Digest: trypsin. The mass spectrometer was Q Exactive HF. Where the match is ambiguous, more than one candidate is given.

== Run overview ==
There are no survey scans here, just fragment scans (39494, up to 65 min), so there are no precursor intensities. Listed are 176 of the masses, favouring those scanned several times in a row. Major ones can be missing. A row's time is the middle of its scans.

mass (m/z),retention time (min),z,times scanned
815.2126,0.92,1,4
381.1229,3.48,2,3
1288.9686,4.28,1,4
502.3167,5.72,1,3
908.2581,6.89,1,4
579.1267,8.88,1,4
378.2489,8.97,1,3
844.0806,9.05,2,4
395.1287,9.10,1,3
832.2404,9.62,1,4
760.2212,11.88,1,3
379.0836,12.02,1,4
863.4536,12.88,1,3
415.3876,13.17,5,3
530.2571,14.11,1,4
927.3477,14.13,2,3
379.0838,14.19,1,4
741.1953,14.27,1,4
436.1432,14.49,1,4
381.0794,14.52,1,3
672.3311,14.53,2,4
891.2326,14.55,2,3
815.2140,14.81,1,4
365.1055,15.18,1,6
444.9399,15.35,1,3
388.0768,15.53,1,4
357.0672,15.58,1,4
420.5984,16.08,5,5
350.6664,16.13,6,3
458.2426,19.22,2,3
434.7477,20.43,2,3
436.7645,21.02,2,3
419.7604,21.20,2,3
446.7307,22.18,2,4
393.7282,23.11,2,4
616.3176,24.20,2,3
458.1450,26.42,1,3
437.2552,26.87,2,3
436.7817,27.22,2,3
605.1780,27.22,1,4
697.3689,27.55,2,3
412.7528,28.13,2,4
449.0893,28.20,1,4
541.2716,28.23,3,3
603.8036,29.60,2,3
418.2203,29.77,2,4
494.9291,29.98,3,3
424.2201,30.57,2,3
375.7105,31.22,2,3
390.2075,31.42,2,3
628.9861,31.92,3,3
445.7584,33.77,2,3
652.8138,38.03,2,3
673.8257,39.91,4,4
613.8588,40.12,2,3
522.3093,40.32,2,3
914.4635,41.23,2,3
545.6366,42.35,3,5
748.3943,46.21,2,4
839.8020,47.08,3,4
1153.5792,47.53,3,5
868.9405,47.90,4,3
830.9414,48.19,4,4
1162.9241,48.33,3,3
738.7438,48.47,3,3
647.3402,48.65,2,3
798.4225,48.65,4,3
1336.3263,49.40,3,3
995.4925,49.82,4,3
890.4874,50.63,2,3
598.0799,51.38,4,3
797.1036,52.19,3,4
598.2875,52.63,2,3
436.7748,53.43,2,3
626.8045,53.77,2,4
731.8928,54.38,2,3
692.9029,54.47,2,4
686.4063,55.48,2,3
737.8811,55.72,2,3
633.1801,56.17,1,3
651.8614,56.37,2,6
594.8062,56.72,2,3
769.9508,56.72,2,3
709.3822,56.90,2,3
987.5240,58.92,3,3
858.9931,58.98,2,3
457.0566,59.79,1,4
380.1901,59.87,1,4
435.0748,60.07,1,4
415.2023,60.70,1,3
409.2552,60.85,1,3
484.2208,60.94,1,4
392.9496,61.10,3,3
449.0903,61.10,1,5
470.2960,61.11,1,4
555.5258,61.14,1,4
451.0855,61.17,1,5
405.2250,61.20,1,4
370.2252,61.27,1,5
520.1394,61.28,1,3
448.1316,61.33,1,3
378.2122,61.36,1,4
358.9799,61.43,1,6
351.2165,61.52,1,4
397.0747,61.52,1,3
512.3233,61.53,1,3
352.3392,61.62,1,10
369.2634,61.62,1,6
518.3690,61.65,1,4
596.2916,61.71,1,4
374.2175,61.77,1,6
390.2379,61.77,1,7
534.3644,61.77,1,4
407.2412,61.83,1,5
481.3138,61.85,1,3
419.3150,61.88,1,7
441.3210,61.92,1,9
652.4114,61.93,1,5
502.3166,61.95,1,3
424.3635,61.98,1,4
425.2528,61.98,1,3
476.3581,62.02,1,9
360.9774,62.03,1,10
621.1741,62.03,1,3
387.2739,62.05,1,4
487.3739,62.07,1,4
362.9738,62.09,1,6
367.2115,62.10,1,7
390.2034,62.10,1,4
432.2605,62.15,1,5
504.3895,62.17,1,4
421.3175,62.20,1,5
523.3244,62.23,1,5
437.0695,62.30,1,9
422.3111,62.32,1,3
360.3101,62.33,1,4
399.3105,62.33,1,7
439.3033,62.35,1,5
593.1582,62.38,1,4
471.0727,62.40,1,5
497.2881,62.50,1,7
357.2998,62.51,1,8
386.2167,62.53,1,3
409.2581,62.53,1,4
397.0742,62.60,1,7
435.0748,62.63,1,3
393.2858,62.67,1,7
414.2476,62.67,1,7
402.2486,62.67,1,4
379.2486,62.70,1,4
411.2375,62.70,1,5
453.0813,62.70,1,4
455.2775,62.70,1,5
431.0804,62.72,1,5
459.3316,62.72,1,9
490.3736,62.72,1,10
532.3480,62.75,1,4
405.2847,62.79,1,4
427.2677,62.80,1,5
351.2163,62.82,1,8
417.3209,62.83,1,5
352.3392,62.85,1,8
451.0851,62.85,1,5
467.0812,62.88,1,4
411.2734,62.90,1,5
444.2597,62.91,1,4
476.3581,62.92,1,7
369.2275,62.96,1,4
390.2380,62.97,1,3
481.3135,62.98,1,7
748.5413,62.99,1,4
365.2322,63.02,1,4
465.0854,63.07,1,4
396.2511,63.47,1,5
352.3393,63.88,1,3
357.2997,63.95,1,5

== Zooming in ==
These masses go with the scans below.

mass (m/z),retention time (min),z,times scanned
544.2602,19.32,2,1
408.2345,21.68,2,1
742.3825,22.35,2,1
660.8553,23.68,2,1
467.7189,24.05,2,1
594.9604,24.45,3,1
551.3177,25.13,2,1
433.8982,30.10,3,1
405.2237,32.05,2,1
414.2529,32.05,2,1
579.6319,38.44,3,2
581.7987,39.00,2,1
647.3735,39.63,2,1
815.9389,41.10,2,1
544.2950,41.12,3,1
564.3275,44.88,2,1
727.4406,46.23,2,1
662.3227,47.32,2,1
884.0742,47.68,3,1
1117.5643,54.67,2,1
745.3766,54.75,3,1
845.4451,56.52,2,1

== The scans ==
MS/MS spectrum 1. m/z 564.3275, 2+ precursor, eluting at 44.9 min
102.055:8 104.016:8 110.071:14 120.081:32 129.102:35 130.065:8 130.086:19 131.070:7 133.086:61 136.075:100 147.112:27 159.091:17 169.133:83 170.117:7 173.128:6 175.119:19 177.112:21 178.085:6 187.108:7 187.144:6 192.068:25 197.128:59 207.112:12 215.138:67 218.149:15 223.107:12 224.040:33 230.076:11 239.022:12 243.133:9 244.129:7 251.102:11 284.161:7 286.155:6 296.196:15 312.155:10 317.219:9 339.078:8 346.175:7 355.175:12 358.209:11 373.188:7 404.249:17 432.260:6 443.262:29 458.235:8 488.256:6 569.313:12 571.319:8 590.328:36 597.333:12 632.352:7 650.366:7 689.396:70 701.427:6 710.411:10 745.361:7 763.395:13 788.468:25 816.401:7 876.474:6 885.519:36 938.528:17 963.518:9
Putative peptide: ELPVVWSVAK
Posterior probability: 0.99
Other contenders: none
Fragment matches:
102.06,a1
129.10,y1-18
130.09,y1-17
147.11,y1
159.09,Imm-W
215.14,a2
218.15,y2
243.13,b2
296.20,int. PVV
317.22,y3
355.18,int. VWS-18
373.19,int. VWS
404.25,y4
443.26,y8^2
590.33,y5
689.40,y6
788.47,y7
885.52,y8
963.52,b9-18

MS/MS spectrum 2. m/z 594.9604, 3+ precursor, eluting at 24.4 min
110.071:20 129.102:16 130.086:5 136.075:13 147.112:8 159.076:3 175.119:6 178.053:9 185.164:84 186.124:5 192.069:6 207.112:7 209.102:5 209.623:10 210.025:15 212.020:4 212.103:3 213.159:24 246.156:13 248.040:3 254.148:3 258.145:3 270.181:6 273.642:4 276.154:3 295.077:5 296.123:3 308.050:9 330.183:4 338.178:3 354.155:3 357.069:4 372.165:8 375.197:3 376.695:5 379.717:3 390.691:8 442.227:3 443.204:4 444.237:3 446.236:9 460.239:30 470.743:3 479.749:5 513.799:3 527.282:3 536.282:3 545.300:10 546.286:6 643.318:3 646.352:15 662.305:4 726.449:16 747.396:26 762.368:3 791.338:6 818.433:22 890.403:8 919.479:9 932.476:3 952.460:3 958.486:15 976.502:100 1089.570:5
Putative peptide: AYHAISHLVESDPSEK
Posterior probability: 0.99
Other contenders: none
Fragment matches:
110.07,Imm-H
129.10,y1-18
130.09,y1-17
136.08,Imm-Y
147.11,y1
207.11,a2
258.15,y2-18
276.15,y2
338.18,int. ISH
354.16,b3-18
372.17,b3
390.69,b7^2
442.23,y4-18
443.20,b4
460.24,y4
643.32,b6
762.37,b7-18
791.34,y7
890.40,y8
Further peaks fit a co-eluting peptide: VIGTATTVAEAR [z=2] - y1 175.12, b2 213.16, y2 246.16, b3 270.18, y3 375.20, y4 446.24, y5 545.30, y6 646.35, y7 747.40, y8 818.43, y9 919.48, y10 976.50

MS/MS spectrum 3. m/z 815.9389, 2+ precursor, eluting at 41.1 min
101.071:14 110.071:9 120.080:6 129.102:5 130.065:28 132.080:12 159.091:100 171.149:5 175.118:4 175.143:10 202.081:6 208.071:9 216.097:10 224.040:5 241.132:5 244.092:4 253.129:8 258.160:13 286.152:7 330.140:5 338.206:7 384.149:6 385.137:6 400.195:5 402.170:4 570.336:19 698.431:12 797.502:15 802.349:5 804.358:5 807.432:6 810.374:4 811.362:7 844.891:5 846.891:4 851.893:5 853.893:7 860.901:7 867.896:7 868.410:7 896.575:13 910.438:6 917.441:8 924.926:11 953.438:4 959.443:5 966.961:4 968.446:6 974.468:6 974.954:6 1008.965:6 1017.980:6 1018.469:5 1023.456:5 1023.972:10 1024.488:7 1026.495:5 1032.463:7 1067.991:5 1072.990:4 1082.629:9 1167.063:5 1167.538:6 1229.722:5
Putative peptide: QDSAFWVVKPQIGR
Posterior probability: 0.99
Other contenders: none
Fragment matches:
101.07,a1
120.08,Imm-F
159.09,Imm-W
175.12,y1
216.10,a2
244.09,b2
384.15,b4-18
385.14,b4-17
402.17,b4
570.34,y5
698.43,y6
797.50,y7
807.43,p-17^2
896.58,y8
1082.63,y9
1229.72,y10

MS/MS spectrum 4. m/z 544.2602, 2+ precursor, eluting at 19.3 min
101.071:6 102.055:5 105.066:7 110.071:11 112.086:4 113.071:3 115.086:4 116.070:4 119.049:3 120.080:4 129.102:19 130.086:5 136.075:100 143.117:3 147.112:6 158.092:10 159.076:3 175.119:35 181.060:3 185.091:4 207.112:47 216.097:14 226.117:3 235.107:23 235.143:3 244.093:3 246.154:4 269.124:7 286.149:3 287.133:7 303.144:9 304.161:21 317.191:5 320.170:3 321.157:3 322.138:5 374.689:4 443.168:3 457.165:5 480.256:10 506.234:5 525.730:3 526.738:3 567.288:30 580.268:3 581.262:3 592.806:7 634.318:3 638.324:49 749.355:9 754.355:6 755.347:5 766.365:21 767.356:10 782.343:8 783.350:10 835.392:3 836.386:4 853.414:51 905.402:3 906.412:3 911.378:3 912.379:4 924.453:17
Putative peptide: YASQASYAAR
Posterior probability: 0.99
Other contenders: none
Fragment matches:
101.07,Imm-Q
112.09,Imm-R-17
136.08,Imm-Y
158.09,y1-17
159.08,int. AS
175.12,y1
207.11,a2
216.10,int. SQ
235.11,b2
246.15,y2
269.12,int. ASQ-18
287.13,int. ASQ
317.19,y3
322.14,b3
374.69,y7-18^2
480.26,y4
567.29,y5
638.32,y6
749.36,y7-17
836.39,y8-17
853.41,y8
924.45,y9

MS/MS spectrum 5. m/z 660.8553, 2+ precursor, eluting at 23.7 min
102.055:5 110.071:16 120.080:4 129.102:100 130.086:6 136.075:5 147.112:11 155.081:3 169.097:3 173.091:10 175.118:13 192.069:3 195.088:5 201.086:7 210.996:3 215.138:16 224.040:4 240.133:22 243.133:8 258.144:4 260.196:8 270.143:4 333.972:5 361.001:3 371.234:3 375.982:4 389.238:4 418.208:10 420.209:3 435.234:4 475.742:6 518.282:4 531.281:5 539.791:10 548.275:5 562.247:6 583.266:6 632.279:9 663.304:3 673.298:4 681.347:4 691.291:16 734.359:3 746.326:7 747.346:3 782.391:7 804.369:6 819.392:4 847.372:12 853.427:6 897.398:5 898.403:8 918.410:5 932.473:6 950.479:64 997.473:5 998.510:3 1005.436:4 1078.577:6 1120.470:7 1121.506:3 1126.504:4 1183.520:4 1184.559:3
Putative peptide: LEKPATYEEIK
Posterior probability: 0.99
Other contenders: none
Fragment matches:
102.06,Imm-E
129.10,y1-18
130.09,y1-17
136.08,Imm-Y
147.11,y1
215.14,a2
243.13,b2
260.20,y2
270.14,int. PAT
389.24,y3
418.21,y7-18^2
475.74,y8^2
518.28,y4
531.28,y9-17^2
539.79,y9^2
562.25,int. PATYE
681.35,y5
691.29,int. PATYEE
782.39,y6
853.43,y7
932.47,b8
950.48,y8
1078.58,y9

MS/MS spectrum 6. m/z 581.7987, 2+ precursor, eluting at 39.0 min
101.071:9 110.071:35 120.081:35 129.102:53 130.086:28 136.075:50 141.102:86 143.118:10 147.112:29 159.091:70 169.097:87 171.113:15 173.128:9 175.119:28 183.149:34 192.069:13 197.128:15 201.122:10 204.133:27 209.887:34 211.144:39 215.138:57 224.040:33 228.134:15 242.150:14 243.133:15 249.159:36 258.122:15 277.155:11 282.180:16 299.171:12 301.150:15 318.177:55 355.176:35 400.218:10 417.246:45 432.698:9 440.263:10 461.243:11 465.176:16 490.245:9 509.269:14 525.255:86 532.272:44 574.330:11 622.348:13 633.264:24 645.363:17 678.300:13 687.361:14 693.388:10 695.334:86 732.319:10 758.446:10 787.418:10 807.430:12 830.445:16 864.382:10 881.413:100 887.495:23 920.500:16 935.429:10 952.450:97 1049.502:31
Putative peptide: IPAWYDVNGK
Posterior probability: 0.99
Other contenders: none
Fragment matches:
129.10,y1-18
130.09,y1-17
136.08,Imm-Y
141.10,int. PA-28
147.11,y1
159.09,Imm-W
169.10,int. PA
183.15,a2
204.13,y2
211.14,b2
258.12,int. AW
282.18,b3
301.15,y3-17
318.18,y3
355.18,int. PAW
400.22,y4-17
417.25,y4
432.70,y7-17^2
465.18,int. WYD
525.26,y9^2
532.27,y5
633.26,int. PAWYD
695.33,y6
864.38,y7-17
881.41,y7
935.43,y8-17
952.45,y8
1049.50,y9

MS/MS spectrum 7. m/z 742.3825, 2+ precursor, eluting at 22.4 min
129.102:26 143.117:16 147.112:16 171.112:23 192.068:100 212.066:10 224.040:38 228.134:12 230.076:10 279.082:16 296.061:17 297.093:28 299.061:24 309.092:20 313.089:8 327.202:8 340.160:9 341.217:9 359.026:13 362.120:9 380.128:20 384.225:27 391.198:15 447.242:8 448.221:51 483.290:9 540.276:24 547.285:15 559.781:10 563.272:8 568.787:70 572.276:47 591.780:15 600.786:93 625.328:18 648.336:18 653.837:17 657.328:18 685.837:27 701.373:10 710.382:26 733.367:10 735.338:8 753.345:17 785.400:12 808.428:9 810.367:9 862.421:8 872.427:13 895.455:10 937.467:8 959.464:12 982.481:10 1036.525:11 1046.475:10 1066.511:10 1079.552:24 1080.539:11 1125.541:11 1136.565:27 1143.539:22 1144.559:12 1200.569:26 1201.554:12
Putative peptide: IGIGPSSSHTVGPM[+15.9949]K
Posterior probability: 0.99
Other contenders: none
Fragment matches:
129.10,y1-18
143.12,a2
147.11,y1
171.11,b2
228.13,int. GIG
327.20,y3-64
341.22,b4
384.23,y4-64
391.20,y3
448.22,y4
483.29,y5-64
540.28,y11-64^2
547.29,y5
563.27,y11-18^2
568.79,y12-64^2
572.28,y11^2
591.78,y12-18^2
600.79,y12^2
625.33,y13-64^2
648.34,y6
653.84,y14-64^2
657.33,y13^2
685.84,y14^2
710.38,p-64^2
733.37,p-18^2
785.40,y7
808.43,y8-64
872.43,y8
895.46,y9-64
937.47,b10
959.46,y9
1036.53,b11
1046.48,y10
1125.54,y11-18
1136.57,y12-64
1143.54,y11
1200.57,y12

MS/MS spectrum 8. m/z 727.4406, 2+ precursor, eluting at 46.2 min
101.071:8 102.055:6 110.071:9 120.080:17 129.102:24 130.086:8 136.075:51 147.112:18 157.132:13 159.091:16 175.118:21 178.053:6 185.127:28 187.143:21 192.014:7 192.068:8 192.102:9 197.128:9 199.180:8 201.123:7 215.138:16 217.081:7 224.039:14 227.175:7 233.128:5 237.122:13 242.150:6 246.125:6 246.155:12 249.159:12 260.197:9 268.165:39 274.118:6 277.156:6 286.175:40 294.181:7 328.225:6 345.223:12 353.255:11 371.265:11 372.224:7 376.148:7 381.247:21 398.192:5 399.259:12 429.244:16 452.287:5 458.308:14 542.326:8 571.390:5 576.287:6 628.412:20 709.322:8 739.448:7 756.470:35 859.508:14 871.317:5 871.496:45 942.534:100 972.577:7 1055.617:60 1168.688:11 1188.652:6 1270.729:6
Putative peptide: LATLLADQGIIVAR
Posterior probability: 0.99
Other contenders: none
Fragment matches:
101.07,Imm-Q
157.13,a2
175.12,y1
185.13,b2
187.14,int. TL-28
197.13,int. TL-18
199.18,int. LL-28
215.14,int. TL
227.18,int. LL
246.16,y2
268.17,b3-18
286.18,b3
345.22,y3
371.27,a4
381.25,b4-18
399.26,b4
458.31,y4
571.39,y5
628.41,y6
739.45,y7-17
756.47,y7
871.50,y8
942.53,y9
1055.62,y10
Further peaks fit a co-eluting peptide: YTSEIGFIIGPQK [z=2] - y1 147.11, y3 372.22, y4 429.24, y5 542.33, y11 1188.65

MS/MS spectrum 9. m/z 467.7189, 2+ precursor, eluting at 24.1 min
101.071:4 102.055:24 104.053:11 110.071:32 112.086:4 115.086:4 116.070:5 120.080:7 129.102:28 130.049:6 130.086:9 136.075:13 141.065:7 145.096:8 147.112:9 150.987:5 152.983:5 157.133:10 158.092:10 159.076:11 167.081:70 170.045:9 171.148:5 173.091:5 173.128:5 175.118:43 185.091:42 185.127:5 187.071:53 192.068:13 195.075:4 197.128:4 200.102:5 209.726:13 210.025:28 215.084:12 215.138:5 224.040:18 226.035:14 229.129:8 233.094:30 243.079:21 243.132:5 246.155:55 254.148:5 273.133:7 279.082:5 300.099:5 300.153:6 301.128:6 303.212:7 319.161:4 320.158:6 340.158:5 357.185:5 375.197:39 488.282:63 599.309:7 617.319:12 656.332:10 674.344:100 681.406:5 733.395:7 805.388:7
Putative peptide: EMGELEAR
Posterior probability: 0.98
Other contenders: none
Fragment matches:
102.06,a1
104.05,Imm-M
112.09,Imm-R-17
158.09,y1-17
159.08,int. GE-28
175.12,y1
187.07,int. GE
215.14,int. EL-28
229.13,y2-17
233.09,a2
243.08,b2-18
243.13,int. EL
246.16,y2
300.10,b3-18
300.15,int. GEL
357.19,y3-18
375.20,y3
488.28,y4
599.31,y5-18
617.32,y5
656.33,y6-18
674.34,y6
805.39,y7

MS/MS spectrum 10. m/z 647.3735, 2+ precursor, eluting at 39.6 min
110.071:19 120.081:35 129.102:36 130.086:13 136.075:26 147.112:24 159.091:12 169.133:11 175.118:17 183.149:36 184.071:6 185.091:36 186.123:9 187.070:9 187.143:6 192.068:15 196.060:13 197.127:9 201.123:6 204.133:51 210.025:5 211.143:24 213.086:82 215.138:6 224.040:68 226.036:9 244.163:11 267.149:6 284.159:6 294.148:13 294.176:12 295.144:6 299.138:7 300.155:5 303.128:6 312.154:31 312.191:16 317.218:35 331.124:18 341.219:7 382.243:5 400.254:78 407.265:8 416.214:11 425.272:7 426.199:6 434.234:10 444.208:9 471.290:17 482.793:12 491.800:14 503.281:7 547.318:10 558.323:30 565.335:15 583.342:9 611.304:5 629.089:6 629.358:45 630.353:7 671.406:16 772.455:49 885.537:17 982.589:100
Putative peptide: DPVPLTISAPVGK
Posterior probability: 0.99
Other contenders: none
Fragment matches:
129.10,y1-18
130.09,y1-17
147.11,y1
169.13,int. PV-28
183.15,int. PL-28
185.09,a2
186.12,y2-18
187.14,int. LT-28
197.13,int. PV
201.12,int. IS
204.13,y2
211.14,int. PL
213.09,b2
215.14,int. LT
284.16,a3
312.15,b3
312.19,int. PLT
382.24,y4-18
400.25,y4
407.27,int. PVPL
425.27,int. PLTI
471.29,y5
482.79,y10-18^2
491.80,y10^2
558.32,y6
583.34,int. PLTISA
671.41,y7
772.46,y8
885.54,y9
982.59,y10

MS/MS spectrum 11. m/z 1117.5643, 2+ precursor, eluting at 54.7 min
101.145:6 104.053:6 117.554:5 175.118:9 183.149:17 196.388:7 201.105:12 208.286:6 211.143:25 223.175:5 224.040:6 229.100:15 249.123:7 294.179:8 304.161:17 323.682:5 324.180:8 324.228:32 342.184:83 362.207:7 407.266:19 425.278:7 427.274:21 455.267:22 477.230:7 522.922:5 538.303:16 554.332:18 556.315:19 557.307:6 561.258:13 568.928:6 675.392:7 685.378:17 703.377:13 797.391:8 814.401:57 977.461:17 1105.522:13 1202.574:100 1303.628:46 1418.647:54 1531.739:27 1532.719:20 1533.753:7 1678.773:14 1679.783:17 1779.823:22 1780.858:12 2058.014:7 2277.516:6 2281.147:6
Putative peptide: MPLITFIDTPGAYPGVGAEER
Posterior probability: 0.50
Other contenders: MPIITFIDTPGAYPGVGAEER, 0.50
Fragment matches for the leading candidate:
104.05,Imm-M
175.12,y1
183.15,int. PL-28
201.11,a2
211.14,int. PL
229.10,b2
249.12,int. TF
304.16,y2
324.23,int. PLI
342.18,b3
362.21,int. ITF
427.27,a4
455.27,b4
477.23,int. TFID
538.30,b5-18
556.32,b5
561.26,y5
685.38,b6-18
703.38,b6
814.40,y8
977.46,y9
1105.52,y11
1202.57,y12
1303.63,y13
1418.65,y14
1531.74,y15
1779.82,y17

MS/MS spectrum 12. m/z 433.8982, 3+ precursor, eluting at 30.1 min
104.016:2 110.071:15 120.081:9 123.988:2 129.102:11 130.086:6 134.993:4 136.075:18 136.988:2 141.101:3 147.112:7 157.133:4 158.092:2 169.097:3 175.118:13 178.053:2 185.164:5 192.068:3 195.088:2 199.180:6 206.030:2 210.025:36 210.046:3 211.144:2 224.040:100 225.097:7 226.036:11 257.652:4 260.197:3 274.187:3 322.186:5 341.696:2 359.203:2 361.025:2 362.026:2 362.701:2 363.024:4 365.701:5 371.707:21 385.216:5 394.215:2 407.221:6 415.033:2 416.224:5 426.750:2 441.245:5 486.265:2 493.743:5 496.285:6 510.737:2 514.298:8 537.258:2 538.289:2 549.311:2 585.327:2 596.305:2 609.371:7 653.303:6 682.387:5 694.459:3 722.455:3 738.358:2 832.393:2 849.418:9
Putative peptide: LLSHGQDNLFR
Posterior probability: 0.99
Other contenders: none
Fragment matches:
110.07,Imm-H
120.08,Imm-F
158.09,y1-17
175.12,y1
199.18,a2
322.19,y2
493.74,y8^2
537.26,y9^2
549.31,y4
832.39,y7-17
849.42,y7

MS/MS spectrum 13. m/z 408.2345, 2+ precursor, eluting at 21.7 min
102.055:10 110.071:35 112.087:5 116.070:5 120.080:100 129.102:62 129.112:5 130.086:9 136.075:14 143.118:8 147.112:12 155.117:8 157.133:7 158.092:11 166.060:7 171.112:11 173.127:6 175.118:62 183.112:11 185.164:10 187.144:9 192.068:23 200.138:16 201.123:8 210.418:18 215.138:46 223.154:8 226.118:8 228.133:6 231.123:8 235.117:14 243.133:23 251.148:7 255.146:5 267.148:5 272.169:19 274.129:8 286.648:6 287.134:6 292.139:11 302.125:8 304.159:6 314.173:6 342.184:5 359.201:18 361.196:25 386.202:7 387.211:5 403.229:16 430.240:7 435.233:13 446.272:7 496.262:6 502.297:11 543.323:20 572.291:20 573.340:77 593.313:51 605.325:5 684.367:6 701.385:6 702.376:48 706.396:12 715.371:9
Putative peptide: IEAVVER
Posterior probability: 0.50
Other contenders: LEAVVER, 0.50
Fragment matches for the leading candidate:
102.06,Imm-E
112.09,Imm-R-17
129.11,Imm-R
158.09,y1-17
175.12,y1
215.14,a2
243.13,b2
287.13,y2-17
304.16,y2
314.17,b3
386.20,y3-17
403.23,y3
502.30,y4
573.34,y5
684.37,y6-18
702.38,y6
Further peaks fit a co-eluting peptide: NLGPHLPHPSR [z=3] - b2 228.13, y3 359.20, y4 496.26, y5 593.31, y6 706.40

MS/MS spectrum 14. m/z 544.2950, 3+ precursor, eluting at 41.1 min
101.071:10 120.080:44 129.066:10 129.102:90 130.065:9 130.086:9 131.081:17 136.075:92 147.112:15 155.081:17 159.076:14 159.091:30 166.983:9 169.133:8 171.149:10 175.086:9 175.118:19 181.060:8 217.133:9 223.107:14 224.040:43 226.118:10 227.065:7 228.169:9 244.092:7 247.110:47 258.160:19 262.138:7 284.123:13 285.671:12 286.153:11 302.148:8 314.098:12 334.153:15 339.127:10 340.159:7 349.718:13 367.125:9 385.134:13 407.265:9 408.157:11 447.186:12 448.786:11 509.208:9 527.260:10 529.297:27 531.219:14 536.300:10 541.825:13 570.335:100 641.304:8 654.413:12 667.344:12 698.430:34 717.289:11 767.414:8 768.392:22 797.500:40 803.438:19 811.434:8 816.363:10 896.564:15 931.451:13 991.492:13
The same neutral mass as scan 3, at another charge and at about the same time. Recurring here: that scan's b2, y1, y5, y6, y7 and y8.
Putative peptide: QDSAFWVVKPQIGR
Posterior probability: 0.99
Other contenders: none
Fragment matches:
101.07,a1
120.08,Imm-F
159.09,Imm-W
175.12,y1
227.07,b2-17
244.09,b2
285.67,y5^2
314.10,b3-17
349.72,y6^2
385.13,b4-17
448.79,y8^2
531.22,b5-18
541.83,y9^2
570.34,y5
698.43,y6
797.50,y7
816.36,b7-18
896.56,y8
Further peaks fit a co-eluting peptide: ASYTMEFLK [z=2] - y1 147.11, b2 159.08, y3 407.27, y5 667.34, y6 768.39, y7 931.45

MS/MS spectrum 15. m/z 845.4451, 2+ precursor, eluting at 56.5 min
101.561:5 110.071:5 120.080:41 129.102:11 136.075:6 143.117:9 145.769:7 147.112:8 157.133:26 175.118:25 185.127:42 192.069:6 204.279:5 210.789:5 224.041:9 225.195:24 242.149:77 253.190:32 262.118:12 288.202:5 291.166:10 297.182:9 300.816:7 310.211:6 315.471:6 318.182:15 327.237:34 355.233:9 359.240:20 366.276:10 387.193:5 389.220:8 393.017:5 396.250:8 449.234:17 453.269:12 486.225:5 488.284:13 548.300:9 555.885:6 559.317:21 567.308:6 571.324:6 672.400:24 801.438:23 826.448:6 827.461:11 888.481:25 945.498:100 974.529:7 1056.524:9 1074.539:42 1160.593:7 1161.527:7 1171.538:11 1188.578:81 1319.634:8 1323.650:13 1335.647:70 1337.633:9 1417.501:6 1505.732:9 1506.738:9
Putative peptide: ALGLFNEGSELAEALR
Posterior probability: 0.99
Other contenders: none
Fragment matches:
120.08,Imm-F
157.13,a2
175.12,y1
185.13,b2
242.15,b3
262.12,int. FN
288.20,y2
318.18,int. GLF
327.24,a4
355.23,b4
359.24,y3
488.28,y4
559.32,y5
672.40,y6
801.44,y7
888.48,y8
945.50,y9
1056.52,y10-18
1074.54,y10
1188.58,y11
1335.65,y12

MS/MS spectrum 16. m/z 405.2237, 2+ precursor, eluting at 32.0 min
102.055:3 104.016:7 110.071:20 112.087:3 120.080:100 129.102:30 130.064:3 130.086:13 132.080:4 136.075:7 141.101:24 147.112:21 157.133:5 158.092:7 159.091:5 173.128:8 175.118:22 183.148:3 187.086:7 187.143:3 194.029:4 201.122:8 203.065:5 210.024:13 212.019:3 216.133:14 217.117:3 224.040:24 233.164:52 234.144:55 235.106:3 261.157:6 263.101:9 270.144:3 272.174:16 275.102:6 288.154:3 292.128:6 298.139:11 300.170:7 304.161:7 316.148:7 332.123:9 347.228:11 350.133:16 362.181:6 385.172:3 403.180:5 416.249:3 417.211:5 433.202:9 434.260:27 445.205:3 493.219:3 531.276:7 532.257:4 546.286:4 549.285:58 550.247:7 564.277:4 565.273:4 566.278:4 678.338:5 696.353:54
Putative peptide: LFDSLSK
Posterior probability: 0.99
Other contenders: none
Fragment matches:
120.08,Imm-F
129.10,y1-18
130.09,y1-17
147.11,y1
173.13,int. SL-28
201.12,int. SL
203.07,int. DS
216.13,y2-18
217.12,y2-17
233.16,a2
234.14,y2
235.11,int. FD-28
261.16,b2
263.10,int. FD
270.14,int. SLS-18
288.15,int. SLS
298.14,int. DSL-18
316.15,int. DSL
332.12,int. FDS-18
347.23,y3
350.13,int. FDS
403.18,int. DSLS
416.25,y4-18
434.26,y4
445.21,b4-18
531.28,y5-18
532.26,y5-17
549.29,y5
678.34,y6-18
696.35,y6

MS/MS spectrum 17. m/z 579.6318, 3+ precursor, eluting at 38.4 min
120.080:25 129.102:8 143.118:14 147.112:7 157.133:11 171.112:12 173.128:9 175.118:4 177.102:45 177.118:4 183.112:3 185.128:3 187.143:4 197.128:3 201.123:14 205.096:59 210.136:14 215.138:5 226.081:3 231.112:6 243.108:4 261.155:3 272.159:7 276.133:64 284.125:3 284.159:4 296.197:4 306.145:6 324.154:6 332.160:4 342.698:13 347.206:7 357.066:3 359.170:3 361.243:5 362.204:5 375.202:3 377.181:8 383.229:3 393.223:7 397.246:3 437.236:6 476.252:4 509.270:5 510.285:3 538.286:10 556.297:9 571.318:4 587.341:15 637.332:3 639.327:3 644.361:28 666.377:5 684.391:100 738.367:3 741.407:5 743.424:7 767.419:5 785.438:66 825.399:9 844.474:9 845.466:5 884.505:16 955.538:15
Putative peptide: ALNQEAATLSTQFTNK
Posterior probability: 0.90
Other contenders: none
Fragment matches:
120.08,Imm-F
129.10,y1-18
147.11,y1
157.13,a2
185.13,b2
261.16,y2
362.20,y3
509.27,y4
637.33,y5
738.37,y6
825.40,y7
Further peaks fit a co-eluting peptide: GFAVTPPELTK [z=2] - b2 205.10, b3 276.13, y3 361.24, b4 375.20, b5 476.25, y5 587.34, y6 684.39, y7 785.44, y8 884.51, y9 955.54

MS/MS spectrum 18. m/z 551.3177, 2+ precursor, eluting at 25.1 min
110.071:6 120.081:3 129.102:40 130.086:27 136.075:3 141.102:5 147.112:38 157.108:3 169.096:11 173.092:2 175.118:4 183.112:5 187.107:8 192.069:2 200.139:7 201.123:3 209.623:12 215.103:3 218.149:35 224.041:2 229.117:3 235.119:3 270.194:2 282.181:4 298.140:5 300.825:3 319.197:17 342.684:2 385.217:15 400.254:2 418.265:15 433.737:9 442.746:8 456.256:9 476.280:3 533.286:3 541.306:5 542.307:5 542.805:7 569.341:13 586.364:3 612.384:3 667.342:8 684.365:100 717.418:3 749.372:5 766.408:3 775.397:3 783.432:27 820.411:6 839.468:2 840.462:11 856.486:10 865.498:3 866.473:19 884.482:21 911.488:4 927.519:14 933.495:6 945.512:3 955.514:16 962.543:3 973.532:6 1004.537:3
Putative peptide: RIDAIDVTAK
Posterior probability: 0.99
Other contenders: none
Fragment matches:
129.10,y1-18
130.09,y1-17
147.11,y1
173.09,int. TA
187.11,int. DV-28
200.14,y2-18
201.12,y2-17
215.10,int. DV
218.15,y2
229.12,int. ID
270.19,b2
319.20,y3
342.68,b6^2
385.22,b3
400.25,y4-18
418.27,y4
433.74,b8-18^2
442.75,b8^2
456.26,b4
533.29,y5
542.31,p-18^2
542.81,p-17^2
569.34,b5
667.34,b6-17
684.37,b6
717.42,y7
766.41,b7-17
783.43,b7
856.49,a8
866.47,b8-18
884.48,b8
927.52,y9-18
945.51,y9
955.51,b9

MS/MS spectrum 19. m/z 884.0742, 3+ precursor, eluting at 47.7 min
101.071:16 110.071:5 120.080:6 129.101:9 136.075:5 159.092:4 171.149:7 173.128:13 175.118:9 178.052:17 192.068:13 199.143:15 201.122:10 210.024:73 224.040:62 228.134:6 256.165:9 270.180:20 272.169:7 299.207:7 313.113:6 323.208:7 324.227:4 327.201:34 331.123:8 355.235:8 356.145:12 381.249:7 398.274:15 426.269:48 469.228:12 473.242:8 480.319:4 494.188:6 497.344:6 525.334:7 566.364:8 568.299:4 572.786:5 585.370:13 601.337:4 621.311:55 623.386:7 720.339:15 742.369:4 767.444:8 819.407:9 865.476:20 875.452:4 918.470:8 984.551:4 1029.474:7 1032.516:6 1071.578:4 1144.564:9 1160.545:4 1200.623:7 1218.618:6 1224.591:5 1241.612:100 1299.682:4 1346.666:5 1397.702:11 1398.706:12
Putative peptide: DSQYVSDWWHQSVNVVGSYHTR
Posterior probability: 0.90
Other contenders: none
Fragment matches:
101.07,Imm-Q
110.07,Imm-H
136.08,Imm-Y
159.09,Imm-W
175.12,y1
313.11,b3-18
331.12,b3
494.19,b4
720.34,y6
742.37,y13^2
819.41,y7
918.47,y8
1029.47,y17^2
1032.52,y9
1160.55,y19^2
1218.62,y11
1346.67,y12

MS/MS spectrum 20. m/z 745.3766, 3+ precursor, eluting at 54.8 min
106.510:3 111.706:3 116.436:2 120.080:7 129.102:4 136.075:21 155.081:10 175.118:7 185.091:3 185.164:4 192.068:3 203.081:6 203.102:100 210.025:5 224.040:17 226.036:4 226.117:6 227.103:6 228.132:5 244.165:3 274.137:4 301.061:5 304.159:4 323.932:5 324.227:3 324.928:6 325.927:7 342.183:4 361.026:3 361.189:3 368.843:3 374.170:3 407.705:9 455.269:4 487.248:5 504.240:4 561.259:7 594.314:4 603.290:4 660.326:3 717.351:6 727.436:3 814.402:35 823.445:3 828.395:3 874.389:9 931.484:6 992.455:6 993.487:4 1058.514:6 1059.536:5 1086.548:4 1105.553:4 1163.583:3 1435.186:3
Putative peptide: MPLITFIDTPGAYPGVGAEER
Posterior probability: 0.50
Other contenders: MPIITFIDTPGAYPGVGAEER, 0.50
Fragment matches for the leading candidate:
120.08,Imm-F
136.08,Imm-Y
175.12,y1
226.12,int. PGA
228.13,int. VGA
304.16,y2
324.23,int. PLI
342.18,b3
407.71,y8^2
455.27,b4
504.24,y4
561.26,y5
660.33,y6
717.35,y7
814.40,y8
931.48,b8

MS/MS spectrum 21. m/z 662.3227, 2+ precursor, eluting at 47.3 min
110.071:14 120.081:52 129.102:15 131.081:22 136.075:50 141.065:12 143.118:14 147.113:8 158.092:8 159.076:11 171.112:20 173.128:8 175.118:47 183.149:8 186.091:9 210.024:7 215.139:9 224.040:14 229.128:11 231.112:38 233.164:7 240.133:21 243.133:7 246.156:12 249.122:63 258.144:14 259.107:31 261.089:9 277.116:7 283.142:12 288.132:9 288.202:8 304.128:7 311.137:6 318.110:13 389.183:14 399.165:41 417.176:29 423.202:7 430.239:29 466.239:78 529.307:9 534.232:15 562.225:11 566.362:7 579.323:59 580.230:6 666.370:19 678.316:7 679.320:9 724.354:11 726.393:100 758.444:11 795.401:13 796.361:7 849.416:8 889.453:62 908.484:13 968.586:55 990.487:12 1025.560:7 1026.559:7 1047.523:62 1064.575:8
Putative peptide: EFGTYFIGYAR
Posterior probability: 0.99
Other contenders: none
Fragment matches:
120.08,Imm-F
131.08,int. GT-28
136.08,Imm-Y
141.07,int. GT-18
143.12,int. IG-28
158.09,y1-17
159.08,int. GT
171.11,int. IG
175.12,y1
229.13,y2-17
246.16,y2
249.12,a2
259.11,b2-18
277.12,b2
283.14,int. YF-28
311.14,int. YF
417.18,b4-18
466.24,y4
579.32,y5
726.39,y6
889.45,y7
1047.52,y9

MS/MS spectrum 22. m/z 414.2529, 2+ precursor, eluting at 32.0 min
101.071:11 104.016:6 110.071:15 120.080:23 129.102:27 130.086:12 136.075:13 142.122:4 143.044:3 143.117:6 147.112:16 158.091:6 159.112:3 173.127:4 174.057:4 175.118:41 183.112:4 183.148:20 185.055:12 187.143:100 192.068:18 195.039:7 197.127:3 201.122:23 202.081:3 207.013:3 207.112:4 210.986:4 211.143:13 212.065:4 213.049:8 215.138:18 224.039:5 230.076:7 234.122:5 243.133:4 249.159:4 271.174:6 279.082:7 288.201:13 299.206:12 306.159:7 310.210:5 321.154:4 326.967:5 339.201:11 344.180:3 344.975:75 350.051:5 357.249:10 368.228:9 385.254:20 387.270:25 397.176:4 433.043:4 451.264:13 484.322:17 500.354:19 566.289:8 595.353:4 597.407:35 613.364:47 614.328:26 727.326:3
Putative peptide: TLEVPIR
Posterior probability: 0.98
Other contenders: none
Fragment matches:
158.09,y1-17
175.12,y1
187.14,a2
197.13,b2-18
215.14,b2
271.17,y2-17
288.20,y2
310.21,int. VPI
344.18,b3
368.23,y3-17
385.25,y3
484.32,y4
595.35,y5-18
613.36,y5

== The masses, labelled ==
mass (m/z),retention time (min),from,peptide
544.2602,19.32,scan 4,YASQASYAAR
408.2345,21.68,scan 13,IEAVVER (I or L uncertain)
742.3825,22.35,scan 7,IGIGPSSSHTVGPM[+15.9949]K
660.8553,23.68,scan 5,LEKPATYEEIK
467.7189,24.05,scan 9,EMGELEAR
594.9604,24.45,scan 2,AYHAISHLVESDPSEK
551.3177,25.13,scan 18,RIDAIDVTAK
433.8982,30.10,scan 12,LLSHGQDNLFR
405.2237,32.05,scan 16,LFDSLSK
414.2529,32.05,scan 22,TLEVPIR
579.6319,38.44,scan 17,ALNQEAATLSTQFTNK
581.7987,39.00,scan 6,IPAWYDVNGK
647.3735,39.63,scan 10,DPVPLTISAPVGK
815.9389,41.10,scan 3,QDSAFWVVKPQIGR
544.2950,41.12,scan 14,QDSAFWVVKPQIGR
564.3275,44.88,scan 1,ELPVVWSVAK
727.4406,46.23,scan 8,LATLLADQGIIVAR
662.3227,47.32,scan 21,EFGTYFIGYAR
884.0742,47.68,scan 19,DSQYVSDWWHQSVNVVGSYHTR
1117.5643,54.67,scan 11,MPLITFIDTPGAYPGVGAEER (I or L uncertain)
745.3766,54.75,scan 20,MPLITFIDTPGAYPGVGAEER (I or L uncertain)
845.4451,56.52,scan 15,ALGLFNEGSELAEALR